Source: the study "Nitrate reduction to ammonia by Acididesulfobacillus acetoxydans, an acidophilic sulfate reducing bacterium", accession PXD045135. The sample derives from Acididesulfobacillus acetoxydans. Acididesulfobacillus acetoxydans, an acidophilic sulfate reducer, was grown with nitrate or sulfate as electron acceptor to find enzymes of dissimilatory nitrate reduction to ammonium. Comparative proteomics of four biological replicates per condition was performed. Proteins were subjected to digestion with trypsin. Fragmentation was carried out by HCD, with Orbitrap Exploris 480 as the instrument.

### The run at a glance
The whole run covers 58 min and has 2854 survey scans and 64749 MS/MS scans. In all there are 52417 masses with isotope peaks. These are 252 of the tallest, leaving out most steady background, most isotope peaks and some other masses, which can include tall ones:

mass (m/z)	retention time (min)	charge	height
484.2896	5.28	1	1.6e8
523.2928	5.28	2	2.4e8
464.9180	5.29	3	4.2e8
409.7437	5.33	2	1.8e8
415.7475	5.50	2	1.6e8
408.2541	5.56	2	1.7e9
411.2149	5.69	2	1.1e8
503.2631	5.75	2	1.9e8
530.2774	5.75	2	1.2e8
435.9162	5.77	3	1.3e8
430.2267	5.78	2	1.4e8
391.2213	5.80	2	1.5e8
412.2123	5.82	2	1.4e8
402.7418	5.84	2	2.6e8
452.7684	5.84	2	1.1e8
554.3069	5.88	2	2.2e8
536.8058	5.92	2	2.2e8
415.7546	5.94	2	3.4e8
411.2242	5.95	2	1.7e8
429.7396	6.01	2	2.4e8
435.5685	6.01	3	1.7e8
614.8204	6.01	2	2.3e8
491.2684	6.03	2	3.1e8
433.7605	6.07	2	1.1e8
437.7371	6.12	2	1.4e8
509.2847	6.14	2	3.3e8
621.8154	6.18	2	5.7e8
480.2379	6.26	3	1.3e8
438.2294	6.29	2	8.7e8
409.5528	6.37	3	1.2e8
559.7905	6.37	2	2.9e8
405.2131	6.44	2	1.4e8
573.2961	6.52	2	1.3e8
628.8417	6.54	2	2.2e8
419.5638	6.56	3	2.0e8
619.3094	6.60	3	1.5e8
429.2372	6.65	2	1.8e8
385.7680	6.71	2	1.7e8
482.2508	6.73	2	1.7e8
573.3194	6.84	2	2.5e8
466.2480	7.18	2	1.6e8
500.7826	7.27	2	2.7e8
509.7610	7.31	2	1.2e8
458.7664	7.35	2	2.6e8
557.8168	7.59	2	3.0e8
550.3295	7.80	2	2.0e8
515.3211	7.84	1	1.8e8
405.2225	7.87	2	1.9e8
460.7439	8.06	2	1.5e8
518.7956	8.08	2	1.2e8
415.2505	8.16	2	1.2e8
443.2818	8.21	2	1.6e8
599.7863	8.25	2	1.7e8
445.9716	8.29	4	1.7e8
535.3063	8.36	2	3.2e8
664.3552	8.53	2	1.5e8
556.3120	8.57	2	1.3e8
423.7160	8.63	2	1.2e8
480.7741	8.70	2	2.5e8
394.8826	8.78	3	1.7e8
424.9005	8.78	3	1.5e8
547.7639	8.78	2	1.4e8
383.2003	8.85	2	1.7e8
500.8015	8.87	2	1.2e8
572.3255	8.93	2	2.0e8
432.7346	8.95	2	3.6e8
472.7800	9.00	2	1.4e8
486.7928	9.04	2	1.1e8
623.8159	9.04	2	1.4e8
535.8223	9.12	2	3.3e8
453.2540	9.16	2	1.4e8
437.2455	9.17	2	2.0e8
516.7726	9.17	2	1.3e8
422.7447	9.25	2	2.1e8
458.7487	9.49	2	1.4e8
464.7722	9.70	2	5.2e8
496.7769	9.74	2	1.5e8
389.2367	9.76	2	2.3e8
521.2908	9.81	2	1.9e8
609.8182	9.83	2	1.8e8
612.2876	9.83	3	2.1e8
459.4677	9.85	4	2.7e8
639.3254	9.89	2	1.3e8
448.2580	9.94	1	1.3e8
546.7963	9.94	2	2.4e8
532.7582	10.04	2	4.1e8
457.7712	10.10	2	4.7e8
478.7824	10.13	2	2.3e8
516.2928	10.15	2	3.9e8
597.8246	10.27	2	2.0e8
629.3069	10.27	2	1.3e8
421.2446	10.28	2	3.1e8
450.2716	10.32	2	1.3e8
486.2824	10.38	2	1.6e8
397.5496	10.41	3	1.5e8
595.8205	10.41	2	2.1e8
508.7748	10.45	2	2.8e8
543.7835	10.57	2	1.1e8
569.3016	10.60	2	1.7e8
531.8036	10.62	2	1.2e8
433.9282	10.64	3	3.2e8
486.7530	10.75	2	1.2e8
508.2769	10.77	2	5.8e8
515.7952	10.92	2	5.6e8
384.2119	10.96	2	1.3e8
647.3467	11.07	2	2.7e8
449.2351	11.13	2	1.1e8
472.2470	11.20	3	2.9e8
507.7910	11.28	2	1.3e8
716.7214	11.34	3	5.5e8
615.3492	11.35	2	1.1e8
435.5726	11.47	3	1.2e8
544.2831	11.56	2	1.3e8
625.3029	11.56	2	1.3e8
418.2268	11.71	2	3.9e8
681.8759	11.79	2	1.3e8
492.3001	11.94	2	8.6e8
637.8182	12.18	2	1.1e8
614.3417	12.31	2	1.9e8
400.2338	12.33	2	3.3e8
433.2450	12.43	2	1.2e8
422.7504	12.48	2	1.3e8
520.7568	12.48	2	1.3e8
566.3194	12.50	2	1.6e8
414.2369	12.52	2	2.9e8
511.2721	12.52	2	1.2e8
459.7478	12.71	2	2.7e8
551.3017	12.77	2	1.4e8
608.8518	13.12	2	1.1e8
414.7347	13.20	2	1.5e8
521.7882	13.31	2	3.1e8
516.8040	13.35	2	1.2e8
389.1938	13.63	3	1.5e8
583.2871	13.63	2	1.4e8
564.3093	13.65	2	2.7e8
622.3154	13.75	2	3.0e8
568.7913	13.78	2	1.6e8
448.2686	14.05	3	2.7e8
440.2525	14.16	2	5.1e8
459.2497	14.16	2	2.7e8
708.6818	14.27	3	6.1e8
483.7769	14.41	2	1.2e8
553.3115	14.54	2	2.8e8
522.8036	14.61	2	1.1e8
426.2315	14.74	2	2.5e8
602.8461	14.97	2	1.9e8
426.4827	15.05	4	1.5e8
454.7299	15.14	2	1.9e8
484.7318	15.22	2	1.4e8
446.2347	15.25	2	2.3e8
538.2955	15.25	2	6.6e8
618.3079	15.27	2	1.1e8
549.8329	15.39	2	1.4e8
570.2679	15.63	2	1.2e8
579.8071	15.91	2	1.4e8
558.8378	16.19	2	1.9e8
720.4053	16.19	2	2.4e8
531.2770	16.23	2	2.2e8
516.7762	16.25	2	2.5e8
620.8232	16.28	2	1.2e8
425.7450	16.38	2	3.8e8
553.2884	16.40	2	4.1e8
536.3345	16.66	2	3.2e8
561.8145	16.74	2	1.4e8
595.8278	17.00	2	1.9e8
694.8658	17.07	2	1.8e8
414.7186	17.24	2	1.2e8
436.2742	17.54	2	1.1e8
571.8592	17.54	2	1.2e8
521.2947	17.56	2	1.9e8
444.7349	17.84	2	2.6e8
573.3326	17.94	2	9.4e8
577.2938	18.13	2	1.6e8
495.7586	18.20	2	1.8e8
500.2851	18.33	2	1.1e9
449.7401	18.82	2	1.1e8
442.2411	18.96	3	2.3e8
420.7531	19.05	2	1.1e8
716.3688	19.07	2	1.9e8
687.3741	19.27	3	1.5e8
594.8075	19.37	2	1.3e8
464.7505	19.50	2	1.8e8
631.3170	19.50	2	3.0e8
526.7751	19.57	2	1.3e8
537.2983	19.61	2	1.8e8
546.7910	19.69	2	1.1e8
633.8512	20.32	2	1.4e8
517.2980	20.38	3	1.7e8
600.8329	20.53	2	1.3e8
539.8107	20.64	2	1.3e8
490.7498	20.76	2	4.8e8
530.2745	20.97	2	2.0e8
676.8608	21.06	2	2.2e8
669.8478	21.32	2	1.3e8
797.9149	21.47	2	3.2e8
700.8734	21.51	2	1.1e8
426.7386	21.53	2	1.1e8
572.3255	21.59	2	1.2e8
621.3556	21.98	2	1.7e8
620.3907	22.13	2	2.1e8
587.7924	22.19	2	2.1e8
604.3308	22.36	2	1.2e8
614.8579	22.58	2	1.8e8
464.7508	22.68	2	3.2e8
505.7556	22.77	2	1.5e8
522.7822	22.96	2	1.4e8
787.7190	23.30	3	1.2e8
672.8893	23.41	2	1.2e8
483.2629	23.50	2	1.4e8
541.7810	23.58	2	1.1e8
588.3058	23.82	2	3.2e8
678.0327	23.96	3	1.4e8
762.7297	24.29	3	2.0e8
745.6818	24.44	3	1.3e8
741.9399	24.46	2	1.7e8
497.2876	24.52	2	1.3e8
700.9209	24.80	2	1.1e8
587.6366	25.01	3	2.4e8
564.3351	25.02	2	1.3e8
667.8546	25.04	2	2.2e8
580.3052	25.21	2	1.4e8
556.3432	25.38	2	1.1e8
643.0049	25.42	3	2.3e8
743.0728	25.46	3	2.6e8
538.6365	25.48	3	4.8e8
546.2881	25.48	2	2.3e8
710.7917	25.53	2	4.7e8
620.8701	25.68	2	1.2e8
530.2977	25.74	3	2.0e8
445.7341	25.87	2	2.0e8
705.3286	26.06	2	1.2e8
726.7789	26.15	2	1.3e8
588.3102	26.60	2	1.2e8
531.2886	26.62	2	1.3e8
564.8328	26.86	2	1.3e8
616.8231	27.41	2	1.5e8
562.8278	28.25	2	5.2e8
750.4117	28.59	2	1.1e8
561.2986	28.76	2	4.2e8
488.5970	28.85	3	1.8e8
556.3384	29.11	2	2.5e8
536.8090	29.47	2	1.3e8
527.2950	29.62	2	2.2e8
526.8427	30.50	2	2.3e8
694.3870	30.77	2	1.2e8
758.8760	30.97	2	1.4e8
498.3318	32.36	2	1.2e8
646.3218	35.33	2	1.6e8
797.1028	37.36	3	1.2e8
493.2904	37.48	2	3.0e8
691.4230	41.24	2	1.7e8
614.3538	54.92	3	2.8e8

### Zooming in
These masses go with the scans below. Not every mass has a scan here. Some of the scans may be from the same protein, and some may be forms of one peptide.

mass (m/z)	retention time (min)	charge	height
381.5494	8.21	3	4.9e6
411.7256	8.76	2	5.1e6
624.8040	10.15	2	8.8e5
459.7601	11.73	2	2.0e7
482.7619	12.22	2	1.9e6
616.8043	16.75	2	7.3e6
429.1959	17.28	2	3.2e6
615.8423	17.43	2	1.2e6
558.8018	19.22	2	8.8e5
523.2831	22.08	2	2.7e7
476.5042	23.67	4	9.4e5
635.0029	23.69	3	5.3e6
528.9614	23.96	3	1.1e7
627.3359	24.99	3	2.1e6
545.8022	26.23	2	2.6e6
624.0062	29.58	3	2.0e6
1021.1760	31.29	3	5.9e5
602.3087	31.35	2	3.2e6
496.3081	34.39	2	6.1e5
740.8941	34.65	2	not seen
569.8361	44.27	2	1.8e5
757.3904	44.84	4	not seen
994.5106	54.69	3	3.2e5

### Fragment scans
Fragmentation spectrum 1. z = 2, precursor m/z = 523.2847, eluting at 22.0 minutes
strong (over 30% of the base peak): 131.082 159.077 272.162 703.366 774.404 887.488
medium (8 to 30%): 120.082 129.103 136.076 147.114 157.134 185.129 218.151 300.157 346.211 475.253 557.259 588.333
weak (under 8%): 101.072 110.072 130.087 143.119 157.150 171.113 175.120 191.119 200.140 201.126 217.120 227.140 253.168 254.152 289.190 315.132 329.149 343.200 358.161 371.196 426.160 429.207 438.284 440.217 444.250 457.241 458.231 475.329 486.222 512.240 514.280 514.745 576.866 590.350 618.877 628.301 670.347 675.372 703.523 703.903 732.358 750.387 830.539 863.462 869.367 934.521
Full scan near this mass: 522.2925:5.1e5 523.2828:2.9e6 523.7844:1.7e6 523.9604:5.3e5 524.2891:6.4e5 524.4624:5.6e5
Annotated peaks: y1 147.114, y2 218.151, y3 289.190, y4 346.211, y5 475.253, y6 588.333, y7 703.366, y8 774.404, y9 887.488, y9^2 444.250, b2 159.077, b3 272.162, b4 343.200, b5 458.231, y1-18 129.103, y1-17 130.087, y2-18 200.140, y2-17 201.126, y5-18 457.241, b3-18 254.152, b5-18 440.217, a2 131.082, parent-18^2 514.280, internal-AL-28 157.134, internal-AL 185.129, internal-LAD 300.157, internal-EGAA 329.149, internal-DLE 358.161, internal-ALAD 371.196
Peptide: SALADLEGAAK (99%)
Protein: Methylmalonyl-CoA mutase (DEACI_1922, A0A8S0W337)

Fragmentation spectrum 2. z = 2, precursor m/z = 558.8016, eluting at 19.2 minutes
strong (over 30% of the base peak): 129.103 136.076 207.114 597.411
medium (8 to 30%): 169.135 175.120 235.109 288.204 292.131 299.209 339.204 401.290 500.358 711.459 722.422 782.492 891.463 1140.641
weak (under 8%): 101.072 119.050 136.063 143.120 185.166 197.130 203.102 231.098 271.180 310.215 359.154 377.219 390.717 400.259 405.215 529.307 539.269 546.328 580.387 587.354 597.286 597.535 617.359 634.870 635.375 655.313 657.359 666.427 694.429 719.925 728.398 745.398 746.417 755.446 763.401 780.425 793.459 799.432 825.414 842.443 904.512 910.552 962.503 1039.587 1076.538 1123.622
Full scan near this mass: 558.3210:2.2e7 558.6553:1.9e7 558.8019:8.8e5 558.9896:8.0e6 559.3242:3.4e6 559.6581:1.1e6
Annotated peaks: y1 175.120, y5 587.354, b2 231.098, b8-18 825.414, a2 203.102
Peptide: TEEAVLAEVR (90%)
Protein: Ribosomal protein uS12 methylthiotransferase RimO (rimO, A0A8S0X6G2)
Probably co-isolated: YAGLKTEQANPVILR, 3+, precursor 558.32. Ions: b2 235.109, y2 288.204, b3 292.131, y3 401.290, b4 405.215, y4 500.358, y5 597.411, b7 763.401, y7 782.492, b8 891.463, y8 910.552, y9 1039.587, b10 1076.538, y10 1140.641

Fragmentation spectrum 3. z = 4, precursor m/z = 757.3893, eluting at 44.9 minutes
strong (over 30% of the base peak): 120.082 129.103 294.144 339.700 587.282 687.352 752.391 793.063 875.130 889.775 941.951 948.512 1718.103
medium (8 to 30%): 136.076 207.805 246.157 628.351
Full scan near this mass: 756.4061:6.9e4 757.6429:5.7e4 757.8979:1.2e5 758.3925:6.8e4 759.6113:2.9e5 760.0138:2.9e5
Annotated peaks: y2 246.157, y5 587.282, y5^2 294.144, imm(F) 120.082
Peptide: FAGEPKDDEANIDKLLKLLDDVPDEAR (60%)
Protein: dITP/XTP pyrophosphatase (DEACI_0113, A0A8S0XUJ2), if the peptide is right

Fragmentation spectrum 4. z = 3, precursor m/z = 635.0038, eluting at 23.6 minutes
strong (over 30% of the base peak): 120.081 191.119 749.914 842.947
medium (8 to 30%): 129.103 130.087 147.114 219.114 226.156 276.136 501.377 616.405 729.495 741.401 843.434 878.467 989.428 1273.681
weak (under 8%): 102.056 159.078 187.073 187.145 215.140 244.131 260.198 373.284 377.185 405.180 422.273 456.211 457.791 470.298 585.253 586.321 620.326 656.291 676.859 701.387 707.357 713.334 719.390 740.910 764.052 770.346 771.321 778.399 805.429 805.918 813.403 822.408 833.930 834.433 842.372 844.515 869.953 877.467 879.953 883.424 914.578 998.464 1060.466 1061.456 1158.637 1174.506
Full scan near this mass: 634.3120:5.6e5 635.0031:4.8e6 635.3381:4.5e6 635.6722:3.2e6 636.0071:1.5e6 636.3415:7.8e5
Annotated peaks: y1 147.114, y2 260.198, y3 373.284, y3^2 187.145, y4 501.377, y5 616.405, y6 729.495, y7^2 422.273, y8 914.578, y8^2 457.791, y10 1158.637, y11 1273.681, y12^2 701.387, y13^2 749.914, y15^2 842.947, y16^2 878.467, b2 219.114, b3 276.136, b4 405.180, b9 989.428, b10 1060.466, b11 1174.506, b15^2 822.408, y1-18 129.103, y1-17 130.087, y13-18^2 740.910, y13-17^2 741.401, y14-18^2 805.429, y14-17^2 805.918, y15-17^2 834.433, b8-18 842.372, b15-18^2 813.403, a2 191.119, a4 377.185, internal-GE-28 159.078, internal-GE 187.073, internal-PK 226.156, internal-KD 244.131, internal-PKDD 456.211, internal-IDKL 470.298, internal-PKDDE 585.253, internal-PKDDEA 656.291, imm(E) 102.056, imm(F) 120.081
Peptide: FAGEPKDDEANIDKLLK (99%)
Protein: dITP/XTP pyrophosphatase (DEACI_0113, A0A8S0XUJ2)
Probably co-isolated: TIEGKDAIAQVASISASDK, 3+, precursor 635.34. Ions: b2 215.140, y6 620.326, y7 707.357, y8 778.399, y9 877.467

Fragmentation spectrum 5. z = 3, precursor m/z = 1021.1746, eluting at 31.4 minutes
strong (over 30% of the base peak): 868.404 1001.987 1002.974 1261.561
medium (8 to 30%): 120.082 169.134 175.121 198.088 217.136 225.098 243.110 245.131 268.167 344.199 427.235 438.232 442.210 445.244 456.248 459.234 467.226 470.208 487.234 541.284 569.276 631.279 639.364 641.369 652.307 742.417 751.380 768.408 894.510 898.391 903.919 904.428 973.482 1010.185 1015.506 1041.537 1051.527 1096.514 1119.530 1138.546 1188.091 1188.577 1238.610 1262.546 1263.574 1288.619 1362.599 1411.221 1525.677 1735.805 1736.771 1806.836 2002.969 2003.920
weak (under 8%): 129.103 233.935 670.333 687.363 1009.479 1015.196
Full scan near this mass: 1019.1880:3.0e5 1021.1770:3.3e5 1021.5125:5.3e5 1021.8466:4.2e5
Annotated peaks: y1 175.121, y3 467.226, y8 898.391, y11 1261.561, y11^2 631.279, y12 1362.599, y13 1525.677, y15 1735.805, y15^2 868.404, y16 1806.836, y16^2 903.919, y18 2002.969, y18^2 1001.987, y19^2 1051.527, y21^2 1138.546, y22^2 1188.091, y23^2 1238.610, b2 243.110, b4 487.234, b6 687.363, b2-18 225.098, b4-17 470.208, b5-17 569.276, b6-17 670.333, b7-18 768.408, b10-18 1041.537, parent-17^3 1015.506, internal-PF-28 217.136, internal-PF 245.131, internal-PVA 268.167, internal-PFV 344.199, internal-PVAPLY 641.369, imm(F) 120.082, y16^2 M+1 904.428
Peptide: QNPFVTVSSVPVAPLYTPEHSAGTDYER (99%)
Protein: Methylmalonyl-CoA mutase (DEACI_1922, A0A8S0W337)

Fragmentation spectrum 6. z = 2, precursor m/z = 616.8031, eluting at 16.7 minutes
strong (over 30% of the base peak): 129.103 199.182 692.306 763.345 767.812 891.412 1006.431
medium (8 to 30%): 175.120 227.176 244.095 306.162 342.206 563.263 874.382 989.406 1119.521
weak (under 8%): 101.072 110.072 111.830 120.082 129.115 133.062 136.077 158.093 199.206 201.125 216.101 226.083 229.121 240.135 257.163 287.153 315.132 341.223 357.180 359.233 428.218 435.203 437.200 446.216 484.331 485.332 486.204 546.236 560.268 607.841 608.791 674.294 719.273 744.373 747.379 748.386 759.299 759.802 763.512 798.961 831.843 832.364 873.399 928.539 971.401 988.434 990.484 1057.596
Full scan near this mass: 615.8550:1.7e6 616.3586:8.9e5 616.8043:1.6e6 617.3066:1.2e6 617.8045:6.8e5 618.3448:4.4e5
Annotated peaks: y1 175.120, y2 306.162, y3 435.203, y4 563.263, y5 692.306, y6 763.345, y7 891.412, y8 1006.431, y9 1119.521, y9^2 560.268, b2 227.176, b3 342.206, y1-17 158.093, y4-17 546.236, y5-18 674.294, y7-18 873.399, y7-17 874.382, y7-18^2 437.200, y8-17 989.406, a2 199.182, internal-LD-28 201.125, internal-DQ-28 216.101, internal-LD 229.121, internal-DQ 244.095, internal-DQA 315.132, internal-LDQ 357.180, internal-LDQA 428.218, imm(Q) 101.072, imm(R) 129.115
Peptide: LLDQAEQEMR (99%)
Protein: Exodeoxyribonuclease 7 small subunit (xseB, A0A8S0XYB1)

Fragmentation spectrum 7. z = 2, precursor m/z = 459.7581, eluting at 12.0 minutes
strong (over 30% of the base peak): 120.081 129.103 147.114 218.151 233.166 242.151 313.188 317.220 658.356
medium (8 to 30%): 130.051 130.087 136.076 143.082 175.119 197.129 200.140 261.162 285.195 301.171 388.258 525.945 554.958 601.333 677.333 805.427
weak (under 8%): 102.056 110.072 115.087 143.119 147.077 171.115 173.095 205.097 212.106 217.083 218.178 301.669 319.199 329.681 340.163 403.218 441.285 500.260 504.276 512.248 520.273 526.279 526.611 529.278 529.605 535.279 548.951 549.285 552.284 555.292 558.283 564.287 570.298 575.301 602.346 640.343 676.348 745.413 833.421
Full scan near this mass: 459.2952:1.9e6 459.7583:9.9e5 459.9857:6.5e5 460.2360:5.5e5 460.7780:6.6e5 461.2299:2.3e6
Annotated peaks: y1 147.114, y3 319.199, y5 504.276, y6 601.333, y6^2 301.171, y7 658.356, y7^2 329.681, y8 805.427, y8^2 403.218, b2 261.162, y1-18 129.103, y1-17 130.087, y7-18 640.343, a2 233.166, internal-GPG 212.106, internal-GPGQ 340.163, imm(F) 120.081
Peptide: LFGPGQATK (95%)
Protein: Glutamate N-acetyltransferase (DEACI_1152, A0A8S0W2B0)

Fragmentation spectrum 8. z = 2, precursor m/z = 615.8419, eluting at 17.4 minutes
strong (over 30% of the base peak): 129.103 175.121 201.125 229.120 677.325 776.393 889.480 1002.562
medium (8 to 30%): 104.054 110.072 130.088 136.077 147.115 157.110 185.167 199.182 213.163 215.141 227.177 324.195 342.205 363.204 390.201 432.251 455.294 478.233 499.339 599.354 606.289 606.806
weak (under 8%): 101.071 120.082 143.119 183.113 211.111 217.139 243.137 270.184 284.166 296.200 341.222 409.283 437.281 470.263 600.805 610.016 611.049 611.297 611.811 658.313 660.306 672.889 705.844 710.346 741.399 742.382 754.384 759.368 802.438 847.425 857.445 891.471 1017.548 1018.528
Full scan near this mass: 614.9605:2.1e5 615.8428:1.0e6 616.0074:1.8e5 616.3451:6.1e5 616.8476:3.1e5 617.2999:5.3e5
Annotated peaks: y1 175.121, y3 363.204, y4 478.233, y5 606.289, y6 677.325, y7 776.393, y8 889.480, y9 1002.562, b2 229.120, b3 342.205, b4 455.294, y1-18 157.110, y6-17 660.306, y7-17 759.368, b2-18 211.111, b3-18 324.195, b4-18 437.281, a2 201.125, internal-VI-28 185.167, internal-IL-28 199.182, internal-VI 213.163, internal-IL 227.177, imm(Q) 101.071
Peptide: EVILVAQDTSR (99%)
Protein: Ribosomal protein uS12 methylthiotransferase RimO (rimO, A0A8S0X6G2)

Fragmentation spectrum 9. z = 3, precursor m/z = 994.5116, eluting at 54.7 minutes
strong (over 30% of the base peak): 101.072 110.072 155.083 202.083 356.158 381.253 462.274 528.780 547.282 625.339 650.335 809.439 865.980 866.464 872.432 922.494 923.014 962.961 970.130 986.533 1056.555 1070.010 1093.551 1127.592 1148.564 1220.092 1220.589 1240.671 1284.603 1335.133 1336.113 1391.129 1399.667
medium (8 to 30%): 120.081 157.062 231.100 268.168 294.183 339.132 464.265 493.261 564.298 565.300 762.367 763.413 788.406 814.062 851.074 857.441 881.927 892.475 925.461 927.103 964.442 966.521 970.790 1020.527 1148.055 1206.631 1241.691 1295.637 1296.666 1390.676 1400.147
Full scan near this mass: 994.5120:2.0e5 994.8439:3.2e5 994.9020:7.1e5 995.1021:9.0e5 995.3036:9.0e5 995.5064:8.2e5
Annotated peaks: y4 464.265, y6 650.335, y7 763.413, y9 1020.527, y10 1148.564, y11 1295.637, b8 872.432, b9^2 493.261, b10 1056.555, b10^2 528.780, b11 1127.592, b11^2 564.298, b12 1240.671, imm(Q) 101.072, imm(F) 120.081
Peptide: RIEEMGGVLAAIGQNFFQQEIADAAFR (90%)
Protein: Methylmalonyl-CoA mutase (DEACI_1922, A0A8S0W337)

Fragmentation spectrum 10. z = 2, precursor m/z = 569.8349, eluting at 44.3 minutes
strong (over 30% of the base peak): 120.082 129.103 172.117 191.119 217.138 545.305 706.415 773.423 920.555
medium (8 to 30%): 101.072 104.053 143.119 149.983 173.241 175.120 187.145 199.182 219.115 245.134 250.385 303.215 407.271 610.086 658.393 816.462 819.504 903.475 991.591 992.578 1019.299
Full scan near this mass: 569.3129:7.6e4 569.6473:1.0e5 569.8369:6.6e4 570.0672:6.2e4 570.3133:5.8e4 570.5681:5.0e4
Annotated peaks: y3 407.271, y6 706.415, y7 819.504, y8 920.555, y9 991.591, b2 219.115, y1-18 129.103, a2 191.119, imm(F) 120.082
Peptide: FATLADILFK (99%)
Protein: Cell wall binding repeat 2 (DEACI_0220, A0A8S0WKT5)

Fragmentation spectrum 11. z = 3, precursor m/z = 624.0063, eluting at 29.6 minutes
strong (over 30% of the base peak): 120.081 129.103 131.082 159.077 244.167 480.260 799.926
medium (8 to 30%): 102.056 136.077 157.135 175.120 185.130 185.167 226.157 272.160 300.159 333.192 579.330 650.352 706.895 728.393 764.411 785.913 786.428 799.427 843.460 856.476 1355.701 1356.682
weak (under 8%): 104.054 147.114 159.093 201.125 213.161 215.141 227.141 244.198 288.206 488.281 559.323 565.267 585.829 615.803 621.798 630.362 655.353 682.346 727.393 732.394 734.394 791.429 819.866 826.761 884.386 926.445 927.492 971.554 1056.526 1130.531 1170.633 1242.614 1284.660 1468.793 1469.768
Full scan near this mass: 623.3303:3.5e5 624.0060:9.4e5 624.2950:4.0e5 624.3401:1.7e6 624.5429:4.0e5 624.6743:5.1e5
Compared with scan 1, the neutral mass is about 824.44 Da heavier. Shared peaks include scan 1's b2, b3 and y1. Shifted by that mass, divided by the ion's charge: scan 1's y9^2 to 856.476 (y17^2 here).
Annotated peaks: y1 147.114, y2 244.167, y8 843.460, y9 971.554, y12^2 585.829, y13^2 650.352, y14^2 706.895, y15^2 764.411, y16^2 799.926, y17^2 856.476, b2 159.077, b3 272.160, y1-18 129.103, y2-18 226.157, y2-17 227.141, b7-18 682.346, a2 131.082, internal-AL-28 157.135, internal-AL 185.130, internal-LAD 300.159, imm(E) 102.056
Peptide: SALADLEGAAKGSDNLIPK (99%)
Protein: Methylmalonyl-CoA mutase (DEACI_1922, A0A8S0W337)

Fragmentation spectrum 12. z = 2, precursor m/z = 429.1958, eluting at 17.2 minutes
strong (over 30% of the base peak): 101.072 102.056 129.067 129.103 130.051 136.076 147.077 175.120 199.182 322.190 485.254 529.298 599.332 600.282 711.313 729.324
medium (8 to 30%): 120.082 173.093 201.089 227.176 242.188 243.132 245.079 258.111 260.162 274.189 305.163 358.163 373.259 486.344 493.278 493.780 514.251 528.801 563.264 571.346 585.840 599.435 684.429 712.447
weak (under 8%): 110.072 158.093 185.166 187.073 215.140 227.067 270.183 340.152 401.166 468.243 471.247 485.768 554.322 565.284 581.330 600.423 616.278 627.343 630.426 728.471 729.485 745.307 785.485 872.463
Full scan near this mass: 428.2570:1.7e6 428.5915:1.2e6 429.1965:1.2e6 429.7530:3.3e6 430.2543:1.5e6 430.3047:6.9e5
Annotated peaks: y1 175.120, y2 322.190, y3 485.254, y4 600.282, y5 729.324, b2 129.067, b3 258.111, y1-17 158.093, y2-17 305.163, y5-18 711.313, a2 101.072, internal-AE-28 173.093, internal-AE 201.089, internal-ED-18 227.067, internal-ED 245.079, imm(E) 102.056, imm(F) 120.082, imm(Y) 136.076
Peptide: GAEDYFR (98%)
Protein: Methylmalonyl-CoA mutase (DEACI_1922, A0A8S0W337)

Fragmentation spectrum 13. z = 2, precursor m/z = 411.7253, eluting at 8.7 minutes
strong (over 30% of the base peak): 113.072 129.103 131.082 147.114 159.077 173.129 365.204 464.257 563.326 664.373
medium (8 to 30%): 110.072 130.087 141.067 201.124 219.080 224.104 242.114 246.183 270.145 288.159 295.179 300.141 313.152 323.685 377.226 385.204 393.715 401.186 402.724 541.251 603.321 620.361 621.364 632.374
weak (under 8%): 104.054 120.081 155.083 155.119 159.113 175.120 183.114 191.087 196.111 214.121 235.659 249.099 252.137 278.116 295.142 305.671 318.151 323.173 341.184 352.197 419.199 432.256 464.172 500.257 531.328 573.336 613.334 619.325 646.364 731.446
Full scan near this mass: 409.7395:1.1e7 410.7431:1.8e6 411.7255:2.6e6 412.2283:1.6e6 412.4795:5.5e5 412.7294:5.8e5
Annotated peaks: y1 147.114, y2 246.183, y3 377.226, y4 464.257, y5 563.326, y6 664.373, b2 159.077, y1-18 129.103, y1-17 130.087, y6-18 646.364, y6-18^2 323.685, b2-18 141.067, b3-18 242.114, b4-18 341.184, a2 131.082, parent-18^2 402.724, internal-TV-28 173.129, internal-TV-18 183.114, internal-SM-28 191.087, internal-TV 201.124, internal-SM 219.080, internal-TVS-18 270.145, internal-TVS 288.159, internal-VSM-18 300.141, internal-VSM 318.151, internal-TVSM 419.199, imm(M) 104.054
Peptide: GTTVSMVK (99%)
Protein: Anti-sigma F factor (spoIIAB, A0A8S0Y3H9)

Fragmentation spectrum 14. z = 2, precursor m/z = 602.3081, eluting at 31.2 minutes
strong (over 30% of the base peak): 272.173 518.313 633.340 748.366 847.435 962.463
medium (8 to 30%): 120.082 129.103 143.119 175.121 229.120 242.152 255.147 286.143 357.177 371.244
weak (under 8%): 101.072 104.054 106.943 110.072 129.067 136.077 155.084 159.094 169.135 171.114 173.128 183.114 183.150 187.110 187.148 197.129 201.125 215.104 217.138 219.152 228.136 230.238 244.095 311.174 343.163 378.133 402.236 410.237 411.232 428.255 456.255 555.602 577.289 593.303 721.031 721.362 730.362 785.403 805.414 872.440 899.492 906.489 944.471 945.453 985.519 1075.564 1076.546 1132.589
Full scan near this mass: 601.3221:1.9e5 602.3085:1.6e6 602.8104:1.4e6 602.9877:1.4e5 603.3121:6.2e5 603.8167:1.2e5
Annotated peaks: y1 175.121, y2 272.173, y3 371.244, y4 518.313, y5 633.340, y6 748.366, y7 847.435, y8 962.463, b2 129.067, b3 242.152, b4 357.177, y2-17 255.147, y6-18 730.362, a2 101.072, parent-18^2 593.303, internal-GL-28 143.119, internal-VP-28 169.135, internal-GL 171.114, internal-DV-28 187.110, internal-VP 197.129, internal-LD-28 201.125, internal-DV 215.104, internal-LD 229.120, internal-GLD 286.143, internal-DDF 378.133, imm(F) 120.082
Peptide: AGLDVDDFVPR (99%)
Protein: Methylmalonyl-CoA mutase (DEACI_1922, A0A8S0W337)

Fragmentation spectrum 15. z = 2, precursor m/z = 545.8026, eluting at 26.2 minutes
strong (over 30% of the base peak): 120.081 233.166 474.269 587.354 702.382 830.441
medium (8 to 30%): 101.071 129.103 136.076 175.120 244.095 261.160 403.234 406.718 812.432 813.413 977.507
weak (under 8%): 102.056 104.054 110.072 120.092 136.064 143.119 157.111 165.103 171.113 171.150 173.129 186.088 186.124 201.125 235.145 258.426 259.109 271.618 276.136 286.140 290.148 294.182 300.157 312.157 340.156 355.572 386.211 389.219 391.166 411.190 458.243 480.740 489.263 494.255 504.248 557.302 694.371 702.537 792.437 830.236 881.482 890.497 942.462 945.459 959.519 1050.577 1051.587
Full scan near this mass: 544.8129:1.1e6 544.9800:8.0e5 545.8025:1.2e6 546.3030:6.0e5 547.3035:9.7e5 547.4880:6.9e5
Annotated peaks: y1 175.120, y2 290.148, y3 403.234, y4 474.269, y5 587.354, y5^2 294.182, y6 702.382, y7 830.441, y8 977.507, y8^2 489.263, b2 261.160, b3 389.219, b4 504.248, y1-18 157.111, y3-17 386.211, y7-18 812.432, y7-17 813.413, y7-18^2 406.718, y8-17^2 480.740, a2 233.166, internal-QD 244.095, internal-FQ 276.136, internal-DIA 300.157, internal-FQD 391.166, imm(Q) 101.071, imm(F) 120.081
Peptide: LFQDIALDR (99%)
Protein: Methylmalonyl-CoA mutase (DEACI_1922, A0A8S0W337)

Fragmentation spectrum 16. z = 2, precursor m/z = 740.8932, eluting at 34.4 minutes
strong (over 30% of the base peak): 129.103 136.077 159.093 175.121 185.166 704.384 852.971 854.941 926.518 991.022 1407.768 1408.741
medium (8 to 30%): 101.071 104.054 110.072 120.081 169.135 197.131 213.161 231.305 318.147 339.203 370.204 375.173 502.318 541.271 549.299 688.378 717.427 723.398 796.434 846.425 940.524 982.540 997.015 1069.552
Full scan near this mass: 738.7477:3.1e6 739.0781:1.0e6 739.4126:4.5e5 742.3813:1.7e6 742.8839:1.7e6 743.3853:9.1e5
Annotated peaks: none
Peptide: unknown

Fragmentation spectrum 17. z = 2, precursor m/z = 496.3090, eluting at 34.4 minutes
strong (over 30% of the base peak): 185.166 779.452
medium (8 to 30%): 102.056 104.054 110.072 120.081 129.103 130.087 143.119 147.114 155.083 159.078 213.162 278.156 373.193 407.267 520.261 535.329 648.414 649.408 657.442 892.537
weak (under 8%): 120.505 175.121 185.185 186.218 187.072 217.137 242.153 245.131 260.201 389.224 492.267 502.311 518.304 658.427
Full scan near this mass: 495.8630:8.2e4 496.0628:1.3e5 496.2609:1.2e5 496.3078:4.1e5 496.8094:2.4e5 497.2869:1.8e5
Annotated peaks: y1 147.114, y2 260.201, y3 407.267, y4 535.329, y5 648.414, y6 779.452, y7 892.537, b2 213.162, y1-18 129.103, y1-17 130.087, y4-17 518.304, a2 185.166, internal-LQ 242.153, internal-MLQ 373.193, internal-LQF 389.224, internal-MLQF 520.261, imm(M) 104.054, imm(F) 120.081
Peptide: VIMLQFLK (99%)
Protein: Cob(I)alamin adenosyltransferase (DEACI_2583, A0A8S0WGI3)

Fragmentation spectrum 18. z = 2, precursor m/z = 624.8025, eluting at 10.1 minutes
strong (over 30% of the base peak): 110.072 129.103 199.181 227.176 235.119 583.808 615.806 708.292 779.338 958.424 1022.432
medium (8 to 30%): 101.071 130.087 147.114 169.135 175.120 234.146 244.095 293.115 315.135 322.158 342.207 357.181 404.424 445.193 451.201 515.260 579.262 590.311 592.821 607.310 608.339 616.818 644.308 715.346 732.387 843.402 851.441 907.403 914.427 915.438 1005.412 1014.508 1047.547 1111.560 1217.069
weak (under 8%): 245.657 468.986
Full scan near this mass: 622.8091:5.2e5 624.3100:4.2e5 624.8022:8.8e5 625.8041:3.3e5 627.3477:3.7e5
Relative to scan 6, the neutral mass is about 16.00 Da heavier. Shared peaks include scan 6's b2, b3 and y1. Moved by the same mass: scan 6's y2 to 322.158, y3 to 451.201, y4 to 579.262, y5 to 708.292, y6 to 779.338.
Annotated peaks: y1 175.120, y2 322.158, y3 451.201, y4 579.262, y5 708.292, y6 779.338, y7 907.403, y8 1022.432, b2 227.176, b3 342.207, y4-64 515.260, y5-64 644.308, y6-64 715.346, y7-64 843.402, y7-18^2 445.193, y8-17 1005.412, a2 199.181, parent-18^2 615.806, internal-DQA 315.135, internal-LDQ 357.181, imm(Q) 101.071
Peptide: LLDQAEQEM(+15.99)R (99%)
Protein: Exodeoxyribonuclease 7 small subunit (xseB, A0A8S0XYB1)

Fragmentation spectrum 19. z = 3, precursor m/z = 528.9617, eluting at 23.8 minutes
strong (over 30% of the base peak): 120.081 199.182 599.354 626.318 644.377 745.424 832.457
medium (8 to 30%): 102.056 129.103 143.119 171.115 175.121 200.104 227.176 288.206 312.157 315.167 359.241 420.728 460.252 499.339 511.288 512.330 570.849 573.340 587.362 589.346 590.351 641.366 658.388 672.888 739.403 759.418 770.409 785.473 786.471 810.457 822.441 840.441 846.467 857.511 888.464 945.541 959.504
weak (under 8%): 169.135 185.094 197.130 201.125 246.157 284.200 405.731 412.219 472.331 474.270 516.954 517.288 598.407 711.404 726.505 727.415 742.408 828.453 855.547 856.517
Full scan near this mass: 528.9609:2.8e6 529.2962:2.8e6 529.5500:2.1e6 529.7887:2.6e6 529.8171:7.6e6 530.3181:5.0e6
Annotated peaks: y1 175.121, y2 246.157, y3 359.241, y4 472.331, y6 644.377, y7 745.424, y8 846.467, b3 315.167, b4 412.219, b5 511.288, b6 626.318, b7 739.403, b8 840.441, b8^2 420.728, y7-18 727.415, y8-18 828.453, b8-18 822.441, a7 711.404, internal-GLL 284.200, internal-PVD 312.157, imm(E) 102.056
Peptide: KGEPVDITTDGLLAR (99%)
Protein: Peptide deformylase (def, A0A8S0WHK3)
Probably co-isolated: LRLEEEFGGEVEKVPVKR, 4+, precursor 529.30. Ions: y4 499.339, y5 598.407, b5 641.366, y6 726.505, b6 770.409, y7 855.547

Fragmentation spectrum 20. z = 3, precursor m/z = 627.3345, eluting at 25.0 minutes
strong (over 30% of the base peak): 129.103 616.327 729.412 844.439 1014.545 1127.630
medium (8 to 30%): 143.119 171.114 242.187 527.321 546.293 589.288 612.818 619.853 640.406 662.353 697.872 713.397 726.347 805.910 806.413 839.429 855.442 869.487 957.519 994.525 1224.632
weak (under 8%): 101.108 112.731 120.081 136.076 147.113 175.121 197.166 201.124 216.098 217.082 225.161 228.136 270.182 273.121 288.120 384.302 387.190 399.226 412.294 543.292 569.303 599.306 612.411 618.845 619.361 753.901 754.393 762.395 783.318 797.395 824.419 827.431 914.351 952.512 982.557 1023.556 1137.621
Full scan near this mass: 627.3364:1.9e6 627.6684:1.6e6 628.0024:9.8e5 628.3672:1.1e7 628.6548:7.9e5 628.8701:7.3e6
Annotated peaks: y1 175.121, y5 589.288, y6 726.347, y7 839.429, y8 952.512, y9 1023.556, y10^2 569.303, y11 1224.632, y11^2 612.818, y12^2 662.353, y13^2 697.872, y14^2 762.395, y15^2 805.910, y16^2 855.442, b2 171.114, b3 270.182, y15-17^2 797.395, b12-17 1137.621, b17-18^2 844.439, a2 143.119, a3 242.187, internal-SEA 288.120, internal-AVSE 387.190, imm(Y) 136.076, y15^2 M+1 806.413
Peptide: VAVSEAVSNAIIHGYHGR (99%)
Protein: Anti-sigma F factor (spoIIAB, A0A8S0Y3H9)
Probably co-isolated: NTGIGVGLPDVGR, 2+, precursor 627.85. Ions: b2 216.098, b3 273.121, y5 543.292, y7 713.397, y9 869.487

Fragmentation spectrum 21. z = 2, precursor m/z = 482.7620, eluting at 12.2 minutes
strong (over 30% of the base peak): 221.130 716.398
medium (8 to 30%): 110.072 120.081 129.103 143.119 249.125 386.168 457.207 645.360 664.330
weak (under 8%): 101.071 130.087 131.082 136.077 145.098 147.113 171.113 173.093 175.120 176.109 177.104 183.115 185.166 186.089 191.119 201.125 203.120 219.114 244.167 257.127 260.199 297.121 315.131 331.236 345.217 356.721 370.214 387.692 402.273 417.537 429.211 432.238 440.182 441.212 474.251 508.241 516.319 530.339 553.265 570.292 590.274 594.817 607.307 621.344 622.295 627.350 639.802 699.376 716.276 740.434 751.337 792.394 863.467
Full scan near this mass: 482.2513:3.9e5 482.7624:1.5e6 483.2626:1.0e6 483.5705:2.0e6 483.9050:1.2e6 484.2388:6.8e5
Annotated peaks: y1 147.113, y2 260.199, y3 331.236, y4 402.273, y5 516.319, y6 645.360, y7 716.398, y8 863.467, y8^2 432.238, b2 249.125, y1-18 129.103, y1-17 130.087, y6-18 627.350, y7-17 699.376, a2 221.130, parent-17^2 474.251, internal-NA 186.089, internal-FA-28 191.119, internal-FA 219.114, internal-NAA 257.127, internal-AEN-18 297.121, internal-AEN 315.131, internal-AENA 386.168, imm(F) 120.081
Peptide: TFAENAAIK (99%)
Protein: dITP/XTP pyrophosphatase (DEACI_0113, A0A8S0XUJ2)
Probably co-isolated: TAQGVMAMR, 2+, precursor 482.74. Ions: b2 173.093, y1 175.120, y4 508.241, y5 607.307, y6 664.330, y7 792.394

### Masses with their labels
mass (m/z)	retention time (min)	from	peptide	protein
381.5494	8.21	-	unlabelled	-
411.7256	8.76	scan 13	GTTVSMVK	spoIIAB
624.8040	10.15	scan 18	LLDQAEQEM(+15.99)R	xseB
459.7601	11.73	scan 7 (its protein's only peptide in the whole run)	LFGPGQATK	Glutamate N-acetyltransferase (A0A8S0W2B0) (rests on one peptide)
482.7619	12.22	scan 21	TFAENAAIK	dITP/XTP pyrophosphatase (A0A8S0XUJ2)
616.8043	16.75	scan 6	LLDQAEQEMR	xseB
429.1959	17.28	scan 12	GAEDYFR	Methylmalonyl-CoA mutase (A0A8S0W337)
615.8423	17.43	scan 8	EVILVAQDTSR	rimO
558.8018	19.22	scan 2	TEEAVLAEVR	rimO
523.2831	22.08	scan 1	SALADLEGAAK	Methylmalonyl-CoA mutase (A0A8S0W337)
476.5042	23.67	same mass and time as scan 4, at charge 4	FAGEPKDDEANIDKLLK	dITP/XTP pyrophosphatase (A0A8S0XUJ2)
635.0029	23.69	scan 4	FAGEPKDDEANIDKLLK	dITP/XTP pyrophosphatase (A0A8S0XUJ2)
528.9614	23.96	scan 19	KGEPVDITTDGLLAR	def
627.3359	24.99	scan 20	VAVSEAVSNAIIHGYHGR	spoIIAB
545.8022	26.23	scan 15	LFQDIALDR	Methylmalonyl-CoA mutase (A0A8S0W337)
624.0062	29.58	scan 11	SALADLEGAAKGSDNLIPK	Methylmalonyl-CoA mutase (A0A8S0W337)
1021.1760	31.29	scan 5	QNPFVTVSSVPVAPLYTPEHSAGTDYER	Methylmalonyl-CoA mutase (A0A8S0W337)
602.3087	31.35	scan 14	AGLDVDDFVPR	Methylmalonyl-CoA mutase (A0A8S0W337)
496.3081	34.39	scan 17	VIMLQFLK	Cob(I)alamin adenosyltransferase (A0A8S0WGI3)
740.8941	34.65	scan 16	unlabelled	-
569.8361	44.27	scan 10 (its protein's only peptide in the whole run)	FATLADILFK	Cell wall binding repeat 2 (A0A8S0WKT5) (rests on one peptide)
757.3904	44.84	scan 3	FAGEPKDDEANIDKLLKLLDDVPDEAR (uncertain)	dITP/XTP pyrophosphatase (A0A8S0XUJ2), if the peptide is right
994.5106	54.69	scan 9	RIEEMGGVLAAIGQNFFQQEIADAAFR	Methylmalonyl-CoA mutase (A0A8S0W337)

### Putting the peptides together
- Scans 1, 5, 9, 11, 12, 14 and 15: 7 peptides of Methylmalonyl-CoA mutase (DEACI_1922, A0A8S0W337). These scans cover residues 20-47, 139-147, 260-270, 407-440 and 497-515 of its 546 residues.
- Scans 2 and 8: 2 peptides of Ribosomal protein uS12 methylthiotransferase RimO (rimO, A0A8S0X6G2). These scans cover residues 176-185 and 194-204 of its 444 residues.
- Scans 4 and 21: 2 peptides of dITP/XTP pyrophosphatase (DEACI_0113, A0A8S0XUJ2). These scans cover residues 48-56 and 91-107 of its 205 residues. Scan 3 may belong here too.
- Scans 13 and 20: 2 peptides of Anti-sigma F factor (spoIIAB, A0A8S0Y3H9). These scans cover residues 43-60 and 128-135 of its 146 residues.